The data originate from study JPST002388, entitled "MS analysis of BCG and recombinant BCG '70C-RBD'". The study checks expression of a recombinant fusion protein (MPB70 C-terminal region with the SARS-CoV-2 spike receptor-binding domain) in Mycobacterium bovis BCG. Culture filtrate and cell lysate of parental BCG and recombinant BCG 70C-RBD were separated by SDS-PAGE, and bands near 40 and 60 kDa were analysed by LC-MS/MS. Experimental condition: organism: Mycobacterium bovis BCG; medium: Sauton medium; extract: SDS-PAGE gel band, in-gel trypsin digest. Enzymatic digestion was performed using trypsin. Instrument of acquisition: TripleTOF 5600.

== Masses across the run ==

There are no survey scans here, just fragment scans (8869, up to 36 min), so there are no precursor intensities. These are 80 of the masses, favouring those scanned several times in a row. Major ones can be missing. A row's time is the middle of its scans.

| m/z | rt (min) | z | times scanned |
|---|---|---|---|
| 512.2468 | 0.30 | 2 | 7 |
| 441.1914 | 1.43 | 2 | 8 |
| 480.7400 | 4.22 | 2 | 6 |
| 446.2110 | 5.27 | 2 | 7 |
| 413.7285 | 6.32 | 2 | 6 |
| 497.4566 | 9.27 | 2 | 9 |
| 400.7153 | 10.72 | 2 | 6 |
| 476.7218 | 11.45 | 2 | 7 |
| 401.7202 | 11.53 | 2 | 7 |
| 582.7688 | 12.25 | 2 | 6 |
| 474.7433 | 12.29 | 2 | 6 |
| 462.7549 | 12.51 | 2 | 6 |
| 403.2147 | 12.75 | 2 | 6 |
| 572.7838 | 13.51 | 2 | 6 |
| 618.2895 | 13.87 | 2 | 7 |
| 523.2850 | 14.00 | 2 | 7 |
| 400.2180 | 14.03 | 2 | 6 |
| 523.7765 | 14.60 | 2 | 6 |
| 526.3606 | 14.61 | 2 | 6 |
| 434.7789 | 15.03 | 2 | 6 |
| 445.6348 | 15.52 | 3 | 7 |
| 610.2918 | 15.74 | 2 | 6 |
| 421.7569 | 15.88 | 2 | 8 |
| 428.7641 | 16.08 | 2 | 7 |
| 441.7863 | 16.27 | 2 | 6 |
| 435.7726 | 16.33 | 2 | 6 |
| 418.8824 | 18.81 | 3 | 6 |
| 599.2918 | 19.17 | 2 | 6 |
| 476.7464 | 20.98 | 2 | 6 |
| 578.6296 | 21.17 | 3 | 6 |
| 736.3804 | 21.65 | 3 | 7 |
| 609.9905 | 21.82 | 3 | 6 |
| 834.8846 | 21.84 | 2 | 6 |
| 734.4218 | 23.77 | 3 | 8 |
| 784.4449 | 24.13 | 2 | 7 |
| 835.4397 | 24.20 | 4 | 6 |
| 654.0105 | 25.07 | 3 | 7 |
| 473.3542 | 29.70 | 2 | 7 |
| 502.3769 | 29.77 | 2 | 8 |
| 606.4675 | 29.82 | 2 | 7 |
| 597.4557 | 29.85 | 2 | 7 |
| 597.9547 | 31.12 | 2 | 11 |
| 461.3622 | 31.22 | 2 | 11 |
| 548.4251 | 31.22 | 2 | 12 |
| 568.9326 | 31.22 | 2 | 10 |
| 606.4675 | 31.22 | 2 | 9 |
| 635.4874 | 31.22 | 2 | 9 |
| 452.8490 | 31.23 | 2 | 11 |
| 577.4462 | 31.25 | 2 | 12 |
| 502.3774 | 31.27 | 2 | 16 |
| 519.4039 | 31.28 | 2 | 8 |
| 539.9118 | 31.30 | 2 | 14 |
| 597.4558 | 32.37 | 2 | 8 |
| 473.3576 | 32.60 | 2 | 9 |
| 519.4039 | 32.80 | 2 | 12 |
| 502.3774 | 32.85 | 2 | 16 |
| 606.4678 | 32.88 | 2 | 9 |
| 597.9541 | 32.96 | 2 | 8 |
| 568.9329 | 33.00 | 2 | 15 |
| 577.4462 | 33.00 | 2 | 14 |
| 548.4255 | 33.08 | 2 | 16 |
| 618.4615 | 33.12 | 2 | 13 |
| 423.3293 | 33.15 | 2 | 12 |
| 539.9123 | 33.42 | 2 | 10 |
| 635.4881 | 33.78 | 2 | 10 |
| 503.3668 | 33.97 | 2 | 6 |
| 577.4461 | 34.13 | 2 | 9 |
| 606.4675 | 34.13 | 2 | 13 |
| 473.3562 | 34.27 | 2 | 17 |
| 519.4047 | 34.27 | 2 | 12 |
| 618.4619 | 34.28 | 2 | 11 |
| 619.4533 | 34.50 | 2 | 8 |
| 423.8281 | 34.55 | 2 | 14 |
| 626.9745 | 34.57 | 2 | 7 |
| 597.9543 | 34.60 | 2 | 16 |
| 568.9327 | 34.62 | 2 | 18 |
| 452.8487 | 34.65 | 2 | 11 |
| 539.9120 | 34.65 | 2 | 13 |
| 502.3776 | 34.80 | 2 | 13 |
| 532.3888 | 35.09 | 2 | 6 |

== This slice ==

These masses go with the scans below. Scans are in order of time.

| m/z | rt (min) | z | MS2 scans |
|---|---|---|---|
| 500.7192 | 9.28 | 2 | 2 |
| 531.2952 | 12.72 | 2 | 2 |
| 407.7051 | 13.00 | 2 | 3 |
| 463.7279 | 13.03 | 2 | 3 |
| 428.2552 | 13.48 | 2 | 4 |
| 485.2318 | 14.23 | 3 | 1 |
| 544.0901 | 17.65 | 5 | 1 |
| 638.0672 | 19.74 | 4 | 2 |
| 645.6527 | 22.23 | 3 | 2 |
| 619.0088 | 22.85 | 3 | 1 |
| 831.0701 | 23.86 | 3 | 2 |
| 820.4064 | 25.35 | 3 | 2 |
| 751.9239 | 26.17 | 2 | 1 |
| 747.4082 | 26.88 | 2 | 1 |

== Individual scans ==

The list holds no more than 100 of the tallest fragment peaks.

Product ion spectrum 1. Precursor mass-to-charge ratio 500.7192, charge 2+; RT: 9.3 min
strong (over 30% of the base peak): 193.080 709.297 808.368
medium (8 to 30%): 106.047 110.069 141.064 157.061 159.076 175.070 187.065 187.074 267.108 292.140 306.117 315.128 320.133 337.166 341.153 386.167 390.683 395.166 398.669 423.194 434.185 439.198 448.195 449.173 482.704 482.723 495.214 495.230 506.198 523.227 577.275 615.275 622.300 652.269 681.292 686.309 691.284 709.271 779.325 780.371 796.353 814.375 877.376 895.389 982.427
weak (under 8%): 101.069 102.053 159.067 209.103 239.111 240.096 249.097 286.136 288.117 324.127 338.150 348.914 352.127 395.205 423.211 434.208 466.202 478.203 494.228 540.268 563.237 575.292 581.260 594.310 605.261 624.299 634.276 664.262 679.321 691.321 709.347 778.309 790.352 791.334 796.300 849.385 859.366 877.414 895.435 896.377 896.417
Proposed sequence: GEQAHEGVSS (confidence 0.99)
Interpreted peaks: 193.080 y2; 615.275 y6; 686.309 y7; 814.375 y8; 187.074 b2; 315.128 b3; 386.167 b4; 523.227 b5; 652.269 b6; 709.297 b7; 808.368 b8; 895.389 b9; 448.195 b9++; 175.070 y2-H2O; 796.353 y8-H2O; 506.198 b5-NH3; 691.284 b7-H2O; 790.352 b8-H2O; 791.334 b8-NH3; 877.376 b9-H2O; 439.198 b9-H2O++; 159.076 a2; 495.230 a5; 681.292 a7; 209.103 internal AH; 249.097 internal HE-H2O; 267.108 internal HE; 395.166 internal AHEG; 466.202 internal EQAH; 110.069 imm(H)

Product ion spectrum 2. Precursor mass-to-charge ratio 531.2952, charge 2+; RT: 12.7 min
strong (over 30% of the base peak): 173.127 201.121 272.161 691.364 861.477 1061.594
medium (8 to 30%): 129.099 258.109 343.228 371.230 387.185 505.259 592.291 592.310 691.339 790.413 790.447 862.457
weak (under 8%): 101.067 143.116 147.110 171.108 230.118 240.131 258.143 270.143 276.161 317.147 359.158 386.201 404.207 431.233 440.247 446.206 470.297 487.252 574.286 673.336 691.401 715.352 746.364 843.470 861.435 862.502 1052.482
Proposed sequence: TVAVVSTQEK (confidence 0.99)
Interpreted peaks: 147.110 y1; 276.161 y2; 404.207 y3; 505.259 y4; 592.291 y5; 691.364 y6; 861.477 y8; 431.233 y8++; 201.121 b2; 272.161 b3; 371.230 b4; 470.297 b5; 258.143 y2-H2O; 386.201 y3-H2O; 387.185 y3-NH3; 487.252 y4-H2O; 574.286 y5-H2O; 843.470 y8-H2O; 173.127 a2; 258.109 internal QE; 317.147 internal STQ; 359.158 internal TQE

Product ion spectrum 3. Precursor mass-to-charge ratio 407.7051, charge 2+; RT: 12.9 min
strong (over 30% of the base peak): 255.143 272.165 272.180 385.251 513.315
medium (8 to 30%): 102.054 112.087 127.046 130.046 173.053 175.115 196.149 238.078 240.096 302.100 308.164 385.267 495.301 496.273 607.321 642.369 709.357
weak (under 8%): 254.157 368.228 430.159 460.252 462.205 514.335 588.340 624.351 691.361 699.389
Proposed sequence: DGEQLPR (confidence 0.95)
Interpreted peaks: 385.251 y3; 513.315 y4; 642.369 y5; 699.389 y6; 173.053 b2; 302.100 b3; 430.159 b4; 255.143 y2-NH3; 368.228 y3-NH3; 624.351 y5-H2O; 112.087 imm(R-NH3)

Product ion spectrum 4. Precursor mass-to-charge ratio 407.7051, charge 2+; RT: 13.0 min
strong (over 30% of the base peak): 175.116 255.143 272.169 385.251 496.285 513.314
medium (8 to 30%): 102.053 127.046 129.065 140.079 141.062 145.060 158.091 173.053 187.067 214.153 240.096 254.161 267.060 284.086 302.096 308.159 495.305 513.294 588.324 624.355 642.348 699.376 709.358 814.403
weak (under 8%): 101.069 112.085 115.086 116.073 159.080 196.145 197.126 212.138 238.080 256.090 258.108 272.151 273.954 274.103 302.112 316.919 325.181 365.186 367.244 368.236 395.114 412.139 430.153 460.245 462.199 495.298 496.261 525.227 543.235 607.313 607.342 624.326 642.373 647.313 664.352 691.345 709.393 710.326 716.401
Same precursor as scan 3 and at about the same time. Shared peaks include that scan's b2, b3, b4, y3, y4 and y6.
Proposed sequence: DGEQLPR (confidence 0.99)
Interpreted peaks: 175.116 y1; 272.169 y2; 385.251 y3; 513.314 y4; 642.348 y5; 699.376 y6; 173.053 b2; 302.096 b3; 430.153 b4; 543.235 b5; 158.091 y1-NH3; 254.161 y2-H2O; 255.143 y2-NH3; 367.244 y3-H2O; 495.298 y4-H2O; 496.285 y4-NH3; 284.086 b3-H2O; 412.139 b4-H2O; 525.227 b5-H2O; 145.060 a2; 274.103 a3; 240.096 internal EQ-H2O; 258.108 internal EQ; 101.069 imm(Q); 102.053 imm(E); 112.085 imm(R-NH3)

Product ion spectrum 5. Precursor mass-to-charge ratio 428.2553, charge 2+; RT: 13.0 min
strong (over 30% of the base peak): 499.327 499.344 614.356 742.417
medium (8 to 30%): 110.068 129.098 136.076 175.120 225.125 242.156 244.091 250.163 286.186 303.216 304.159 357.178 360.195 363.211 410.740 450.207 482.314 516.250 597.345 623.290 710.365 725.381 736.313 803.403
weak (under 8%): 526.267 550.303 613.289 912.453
Proposed sequence: LQDPVKR (confidence 0.98)
Interpreted peaks: 175.120 y1; 303.216 y2; 499.327 y4; 614.356 y5; 742.417 y6; 357.178 b3; 286.186 y2-NH3; 482.314 y4-NH3; 597.345 y5-NH3; 725.381 y6-NH3; 225.125 b2-NH3; 244.091 internal QD

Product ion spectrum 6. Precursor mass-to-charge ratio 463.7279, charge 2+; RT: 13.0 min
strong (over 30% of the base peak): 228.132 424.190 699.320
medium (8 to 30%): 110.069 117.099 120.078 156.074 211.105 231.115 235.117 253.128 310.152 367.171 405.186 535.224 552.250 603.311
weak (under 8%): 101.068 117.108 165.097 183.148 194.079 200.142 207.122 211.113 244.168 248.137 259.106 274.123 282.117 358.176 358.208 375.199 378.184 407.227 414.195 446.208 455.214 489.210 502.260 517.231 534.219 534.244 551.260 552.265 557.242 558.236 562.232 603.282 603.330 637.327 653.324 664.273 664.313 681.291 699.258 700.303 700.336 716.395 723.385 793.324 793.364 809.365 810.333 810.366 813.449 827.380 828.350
Proposed sequence: VQFQGGGPH (confidence 0.99)
Interpreted peaks: 253.128 y2; 310.152 y3; 367.171 y4; 424.190 y5; 552.250 y6; 699.320 y7; 827.380 y8; 414.195 y8++; 228.132 b2; 375.199 b3; 235.117 y2-H2O; 535.224 y6-NH3; 810.366 y8-NH3; 211.105 b2-NH3; 358.176 b3-NH3; 200.142 a2; 455.214 precursor-NH3++; 110.069 imm(H); 120.078 imm(F)

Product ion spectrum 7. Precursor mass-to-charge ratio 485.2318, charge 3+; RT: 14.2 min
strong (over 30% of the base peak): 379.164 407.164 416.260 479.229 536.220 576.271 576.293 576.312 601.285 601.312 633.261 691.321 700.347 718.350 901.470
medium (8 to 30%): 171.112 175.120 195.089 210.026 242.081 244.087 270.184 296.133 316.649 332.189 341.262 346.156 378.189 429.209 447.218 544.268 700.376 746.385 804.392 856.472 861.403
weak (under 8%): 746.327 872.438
Proposed sequence: QTGHEPIDC[Carbamidomethyl]GALR (confidence 0.99)
Interpreted peaks: 175.120 y1; 416.260 y4; 576.293 y5; 691.321 y6; 804.392 y7; 901.470 y8; 407.164 b4-NH3; 536.220 b5-NH3; 633.261 b6-NH3; 316.649 b6-H2O++; 479.229 precursor-H2O+++; 195.089 internal GH; 296.133 internal TGH

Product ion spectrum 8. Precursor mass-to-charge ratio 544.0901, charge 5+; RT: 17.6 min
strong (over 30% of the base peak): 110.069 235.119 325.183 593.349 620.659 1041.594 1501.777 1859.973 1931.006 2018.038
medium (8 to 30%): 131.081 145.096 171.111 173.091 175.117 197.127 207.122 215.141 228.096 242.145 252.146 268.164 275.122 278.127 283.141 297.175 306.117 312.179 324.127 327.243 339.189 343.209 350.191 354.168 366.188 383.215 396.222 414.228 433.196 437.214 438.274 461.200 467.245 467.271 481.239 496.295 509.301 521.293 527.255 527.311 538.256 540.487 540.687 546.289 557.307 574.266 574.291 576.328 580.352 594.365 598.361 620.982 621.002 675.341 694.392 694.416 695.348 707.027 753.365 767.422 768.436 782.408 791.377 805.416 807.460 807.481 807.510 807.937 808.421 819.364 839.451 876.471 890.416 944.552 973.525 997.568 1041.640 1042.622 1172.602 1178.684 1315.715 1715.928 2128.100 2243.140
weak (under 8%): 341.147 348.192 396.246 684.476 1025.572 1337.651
Proposed sequence: IGALTAATSAGSTLGEHHPHLTPLAHR (confidence 0.99)
Interpreted peaks: 175.117 y1; 312.179 y2; 383.215 y3; 496.295 y4; 593.349 y5; 297.175 y5++; 694.392 y6; 807.481 y7; 944.552 y8; 1041.594 y9; 521.293 y9++; 1315.715 y11; 1501.777 y13; 807.937 y14++; 1715.928 y15; 1859.973 y17; 620.659 y17+++; 1931.006 y18; 2018.038 y19; 707.027 y20+++; 171.111 b2; 527.311 b6; 598.361 b7; 366.188 y3-NH3; 576.328 y5-NH3; 339.189 y6-NH3++; 2243.140 y22-H2O; 1172.602 y23-H2O++; 438.274 b5-H2O; 509.301 b6-H2O; 580.352 b7-H2O; 768.436 b9-H2O; 839.451 b10-H2O; 540.487 precursor-H2O^5; 540.687 precursor-NH3^5; 145.096 internal TA-CO; 173.091 internal TA; 197.127 internal LT-H2O; 215.141 internal LT; 235.119 internal HP; 437.214 internal LGEH; 110.069 imm(H)

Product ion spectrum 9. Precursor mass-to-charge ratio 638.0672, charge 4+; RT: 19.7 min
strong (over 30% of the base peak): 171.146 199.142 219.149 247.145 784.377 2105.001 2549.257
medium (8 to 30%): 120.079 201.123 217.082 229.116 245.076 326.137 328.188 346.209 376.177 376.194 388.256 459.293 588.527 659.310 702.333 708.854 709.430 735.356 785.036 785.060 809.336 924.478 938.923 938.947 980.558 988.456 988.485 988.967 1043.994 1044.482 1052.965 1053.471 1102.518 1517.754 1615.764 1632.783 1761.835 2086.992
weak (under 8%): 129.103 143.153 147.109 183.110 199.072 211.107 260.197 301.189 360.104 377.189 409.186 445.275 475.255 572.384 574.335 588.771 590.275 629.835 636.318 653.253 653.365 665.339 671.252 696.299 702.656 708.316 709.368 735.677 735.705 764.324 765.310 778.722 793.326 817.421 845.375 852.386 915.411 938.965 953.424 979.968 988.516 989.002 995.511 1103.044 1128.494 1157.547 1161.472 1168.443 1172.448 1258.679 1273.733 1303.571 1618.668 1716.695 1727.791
Proposed sequence: VVFVEVDEDTSAYDRDHIAGAIK (confidence 0.99)
Interpreted peaks: 260.197 y2; 388.256 y4; 459.293 y5; 572.384 y6; 709.430 y7; 980.558 y9; 1258.679 y11; 629.835 y11++; 665.339 y12++; 708.854 y13++; 1517.754 y14; 1632.783 y15; 1761.835 y16; 938.947 y17++; 988.485 y18++; 659.310 y18+++; 2105.001 y19; 702.333 y19+++; 1102.518 y20++; 735.356 y20+++; 784.377 y21+++; 199.142 b2; 346.209 b3; 445.275 b4; 129.103 y1-H2O; 1615.764 y15-NH3; 979.968 y18-NH3++; 2086.992 y19-H2O; 1043.994 y19-H2O++; 1044.482 y19-NH3++; 171.146 a2; 2549.257 precursor; 199.072 internal DT-H2O; 201.123 internal VE-CO; 211.107 internal VE-H2O; 217.082 internal DT; 219.149 internal VF-CO; 229.116 internal VE; 245.076 internal DE; 247.145 internal VF; 328.188 internal VEV; 360.104 internal DED; 475.255 internal VFVE; 120.079 imm(F)

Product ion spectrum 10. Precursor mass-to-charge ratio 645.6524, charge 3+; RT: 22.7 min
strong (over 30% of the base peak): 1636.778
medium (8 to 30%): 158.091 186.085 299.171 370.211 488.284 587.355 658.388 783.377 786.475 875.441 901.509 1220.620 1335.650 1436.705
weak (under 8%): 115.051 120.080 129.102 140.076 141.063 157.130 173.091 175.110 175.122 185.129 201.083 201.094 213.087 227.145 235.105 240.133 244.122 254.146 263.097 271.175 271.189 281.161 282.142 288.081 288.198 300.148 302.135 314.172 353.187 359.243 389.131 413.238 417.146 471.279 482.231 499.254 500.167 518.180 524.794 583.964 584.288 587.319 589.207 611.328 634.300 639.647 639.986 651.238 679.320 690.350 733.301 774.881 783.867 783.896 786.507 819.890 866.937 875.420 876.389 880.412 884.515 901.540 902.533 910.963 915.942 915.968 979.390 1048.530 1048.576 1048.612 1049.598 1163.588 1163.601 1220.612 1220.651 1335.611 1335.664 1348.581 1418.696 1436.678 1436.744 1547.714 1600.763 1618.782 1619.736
Proposed sequence: NALAETDGDFDKAVEALR (confidence 0.99)
Interpreted peaks: 175.122 y1; 288.198 y2; 359.243 y3; 488.284 y4; 587.355 y5; 658.388 y6; 786.475 y7; 901.509 y8; 1048.576 y9; 524.794 y9++; 1163.601 y10; 1220.620 y11; 1335.650 y12; 1436.705 y13; 783.377 y14++; 1636.778 y15; 875.441 y16++; 583.964 y16+++; 910.963 y17++; 186.085 b2; 299.171 b3; 370.211 b4; 499.254 b5; 1348.581 b13; 1418.696 y13-H2O; 1547.714 y14-H2O; 1618.782 y15-H2O; 1619.736 y15-NH3; 866.937 y16-NH3++; 281.161 b3-H2O; 282.142 b3-NH3; 353.187 b4-NH3; 482.231 b5-NH3; 158.091 a2; 271.175 a3; 639.647 precursor-H2O+++; 639.986 precursor-NH3+++; 185.129 internal AL; 288.081 internal DGD; 302.135 internal AET; 314.172 internal LAE; 389.131 internal TDGD; 413.238 internal VEAL; 120.080 imm(F)

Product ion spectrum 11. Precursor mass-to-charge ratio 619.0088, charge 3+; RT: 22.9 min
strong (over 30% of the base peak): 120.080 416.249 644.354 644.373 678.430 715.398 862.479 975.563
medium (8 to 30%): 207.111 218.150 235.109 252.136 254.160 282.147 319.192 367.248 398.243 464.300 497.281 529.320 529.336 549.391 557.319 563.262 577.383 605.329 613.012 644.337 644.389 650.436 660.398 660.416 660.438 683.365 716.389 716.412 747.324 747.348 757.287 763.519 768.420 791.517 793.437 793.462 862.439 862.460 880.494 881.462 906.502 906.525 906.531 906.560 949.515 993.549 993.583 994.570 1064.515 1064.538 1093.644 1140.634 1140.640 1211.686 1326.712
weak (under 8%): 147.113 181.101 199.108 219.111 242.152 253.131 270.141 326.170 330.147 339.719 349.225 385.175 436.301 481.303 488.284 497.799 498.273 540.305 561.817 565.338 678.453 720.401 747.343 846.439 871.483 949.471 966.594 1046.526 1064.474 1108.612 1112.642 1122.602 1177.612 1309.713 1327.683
Proposed sequence: LPRPLTLDSFADLPTAK (confidence 0.90)
Interpreted peaks: 147.113 y1; 218.150 y2; 319.192 y3; 416.249 y4; 529.336 y5; 644.354 y6; 715.398 y7; 862.460 y8; 949.515 y9; 1064.515 y10; 1177.612 y11; 871.483 y16++; 367.248 b3; 464.300 b4; 577.383 b5; 678.430 b6; 339.719 b6++; 791.517 b7; 906.531 b8; 993.583 b9; 497.281 b9++; 1140.640 b10; 1211.686 b11; 1326.712 b12; 720.401 b13++; 398.243 y4-H2O; 1046.526 y10-H2O; 862.479 y16-H2O++; 660.416 b6-H2O; 975.563 b9-H2O; 488.284 b9-H2O++; 561.817 b10-H2O++; 846.439 b16-NH3++; 436.301 a4; 549.391 a5; 650.436 a6; 763.519 a7; 1112.642 a10; 613.012 precursor-H2O+++; 199.108 internal PT; 207.111 internal SF-CO; 235.109 internal SF; 254.160 internal PR; 326.170 internal DLP; 540.305 internal PLTLD; 120.080 imm(F)

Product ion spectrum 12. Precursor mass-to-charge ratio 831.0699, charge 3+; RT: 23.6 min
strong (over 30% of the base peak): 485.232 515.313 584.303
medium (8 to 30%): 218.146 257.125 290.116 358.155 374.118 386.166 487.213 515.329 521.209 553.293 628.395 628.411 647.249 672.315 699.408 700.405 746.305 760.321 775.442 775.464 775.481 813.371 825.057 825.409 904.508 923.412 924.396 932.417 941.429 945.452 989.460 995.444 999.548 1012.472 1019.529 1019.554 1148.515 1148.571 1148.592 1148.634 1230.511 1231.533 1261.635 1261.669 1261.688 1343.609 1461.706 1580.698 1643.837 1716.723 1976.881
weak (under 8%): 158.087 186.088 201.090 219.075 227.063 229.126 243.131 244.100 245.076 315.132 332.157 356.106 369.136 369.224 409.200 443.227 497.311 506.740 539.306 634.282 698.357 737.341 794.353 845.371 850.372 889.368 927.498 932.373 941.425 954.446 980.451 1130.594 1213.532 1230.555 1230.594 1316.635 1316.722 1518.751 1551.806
Proposed sequence: NAAEVVNDQAW[Dioxidation]IEDEFIPTVAK (confidence 0.90)
Interpreted peaks: 218.146 y2; 515.313 y5; 628.395 y6; 775.464 y7; 904.508 y8; 1019.529 y9; 1148.592 y10; 1261.669 y11; 954.446 y16++; 186.088 b2; 257.125 b3; 386.166 b4; 485.232 b5; 584.303 b6; 698.357 b7; 813.371 b8; 941.429 b9; 1012.472 b10; 1230.555 b11; 1343.609 b12; 1716.723 b15; 1976.881 b17; 497.311 y5-H2O; 1130.594 y10-H2O; 1461.706 y12-H2O; 945.452 y16-H2O++; 369.136 b4-NH3; 923.412 b9-H2O; 924.396 b9-NH3; 995.444 b10-NH3; 1213.532 b11-NH3; 229.126 a3; 825.057 precursor-H2O+++; 825.409 precursor-NH3+++; 243.131 internal IE; 245.076 internal ED; 332.157 internal W[Dioxidation]I; 356.106 internal EDE-H2O; 374.118 internal EDE

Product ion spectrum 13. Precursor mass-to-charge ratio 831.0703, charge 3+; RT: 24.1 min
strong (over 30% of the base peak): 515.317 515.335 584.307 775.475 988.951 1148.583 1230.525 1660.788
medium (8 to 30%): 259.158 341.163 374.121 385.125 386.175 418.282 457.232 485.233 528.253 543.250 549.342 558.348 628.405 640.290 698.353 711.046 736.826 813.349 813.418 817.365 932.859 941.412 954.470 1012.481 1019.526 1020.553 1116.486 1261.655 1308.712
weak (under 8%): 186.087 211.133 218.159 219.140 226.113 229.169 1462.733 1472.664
The same precursor as scan 12 and at about the same time. The peaks in common include scan 12's b7, b10, y5, y6, y7, y9, y10 and y11.
Proposed sequence: NAAEVVNDQAW[Dioxidation]IEDEFIPTVAK (confidence 0.90)
Interpreted peaks: 515.317 y5; 628.405 y6; 775.475 y7; 1019.526 y9; 1148.583 y10; 1261.655 y11; 954.470 y16++; 186.087 b2; 485.233 b5; 584.307 b6; 698.353 b7; 1012.481 b10; 1230.525 b11; 1472.664 b13; 1462.733 y12-NH3; 374.121 internal EDE

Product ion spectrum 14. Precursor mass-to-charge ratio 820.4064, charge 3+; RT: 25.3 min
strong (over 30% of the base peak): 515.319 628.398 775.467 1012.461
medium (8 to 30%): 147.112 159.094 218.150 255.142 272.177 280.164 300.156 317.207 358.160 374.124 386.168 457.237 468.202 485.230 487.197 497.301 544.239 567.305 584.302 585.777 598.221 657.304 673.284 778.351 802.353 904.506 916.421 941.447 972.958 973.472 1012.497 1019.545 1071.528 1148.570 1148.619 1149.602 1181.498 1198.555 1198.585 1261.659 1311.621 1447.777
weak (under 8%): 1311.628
Relative to scan 12, this peptide measures about 31.99 Da lighter. Shared peaks include that scan's y2, y5, y6, y7, y8, y9, y10 and y11. Moved by the same mass: scan 12's b11 to 1198.555, b12 to 1311.628.
Proposed sequence: NAAEVVNDQAWIEDEFIPTVAK (confidence 0.99)
Interpreted peaks: 147.112 y1; 218.150 y2; 515.319 y5; 628.398 y6; 775.467 y7; 904.506 y8; 1019.545 y9; 1148.570 y10; 1261.659 y11; 386.168 b4; 485.230 b5; 584.302 b6; 941.447 b9; 1012.461 b10; 1198.555 b11; 1311.628 b12; 497.301 y5-H2O; 468.202 b5-NH3; 457.237 a5; 300.156 internal AEV; 358.160 internal IED; 544.239 internal WIED; 159.094 imm(W)

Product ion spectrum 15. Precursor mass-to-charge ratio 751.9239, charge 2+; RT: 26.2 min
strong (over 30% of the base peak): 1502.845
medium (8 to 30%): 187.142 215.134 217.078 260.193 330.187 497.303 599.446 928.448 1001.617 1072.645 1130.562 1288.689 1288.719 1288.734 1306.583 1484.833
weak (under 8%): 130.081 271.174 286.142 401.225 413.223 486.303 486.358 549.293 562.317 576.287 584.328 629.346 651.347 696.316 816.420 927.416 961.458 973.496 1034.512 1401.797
Proposed sequence: TITDAC[Carbamidomethyl]EILLILK (confidence 0.99)
Interpreted peaks: 260.193 y2; 486.358 y4; 599.446 y5; 1001.617 y8; 1072.645 y9; 1288.719 y11; 1401.797 y12; 1130.562 b10; 187.142 a2; 1502.845 precursor

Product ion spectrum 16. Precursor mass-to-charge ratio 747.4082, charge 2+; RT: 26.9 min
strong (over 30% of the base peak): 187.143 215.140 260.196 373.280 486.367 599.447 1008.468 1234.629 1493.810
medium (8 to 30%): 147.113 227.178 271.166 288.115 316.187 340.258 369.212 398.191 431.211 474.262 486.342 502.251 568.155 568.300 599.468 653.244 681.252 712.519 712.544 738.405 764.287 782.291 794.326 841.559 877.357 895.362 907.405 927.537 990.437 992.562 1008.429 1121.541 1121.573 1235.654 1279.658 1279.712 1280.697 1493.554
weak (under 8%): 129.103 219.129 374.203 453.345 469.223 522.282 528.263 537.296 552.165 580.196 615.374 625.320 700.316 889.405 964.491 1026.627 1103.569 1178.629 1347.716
Compared with scan 15, this peptide measures about 9.03 Da lighter. Recurring here: that scan's y2, y4 and y5. Moved by the same mass: scan 15's b10 to 1121.541.
Proposed sequence: TITDAC[Trioxidation]EILLILK (confidence 0.90)
Interpreted peaks: 147.113 y1; 260.196 y2; 373.280 y3; 486.367 y4; 599.447 y5; 712.544 y6; 841.559 y7; 992.562 y8; 1178.629 y10; 1279.658 y11; 215.140 b2; 316.187 b3; 431.211 b4; 502.251 b5; 653.244 b6; 782.291 b7; 895.362 b8; 1008.468 b9; 1121.541 b10; 1234.629 b11; 1347.716 b12; 129.103 y1-H2O; 764.287 b7-H2O; 877.357 b8-H2O; 990.437 b9-H2O; 187.143 a2; 738.405 precursor-H2O++; 1493.810 precursor; 340.258 internal ILL; 453.345 internal ILLI

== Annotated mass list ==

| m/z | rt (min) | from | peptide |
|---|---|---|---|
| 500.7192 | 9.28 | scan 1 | GEQAHEGVSS |
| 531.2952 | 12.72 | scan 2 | TVAVVSTQEK |
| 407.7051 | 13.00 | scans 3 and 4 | DGEQLPR |
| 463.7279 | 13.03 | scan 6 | VQFQGGGPH |
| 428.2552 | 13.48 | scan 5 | LQDPVKR |
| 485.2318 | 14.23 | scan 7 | QTGHEPIDC[Carbamidomethyl]GALR |
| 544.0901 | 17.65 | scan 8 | IGALTAATSAGSTLGEHHPHLTPLAHR |
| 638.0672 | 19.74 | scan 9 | VVFVEVDEDTSAYDRDHIAGAIK |
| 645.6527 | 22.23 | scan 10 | NALAETDGDFDKAVEALR |
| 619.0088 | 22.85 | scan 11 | LPRPLTLDSFADLPTAK |
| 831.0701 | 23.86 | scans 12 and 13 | NAAEVVNDQAW[Dioxidation]IEDEFIPTVAK |
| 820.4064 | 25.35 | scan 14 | NAAEVVNDQAWIEDEFIPTVAK |
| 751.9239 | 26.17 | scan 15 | TITDAC[Carbamidomethyl]EILLILK |
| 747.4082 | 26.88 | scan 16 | TITDAC[Trioxidation]EILLILK |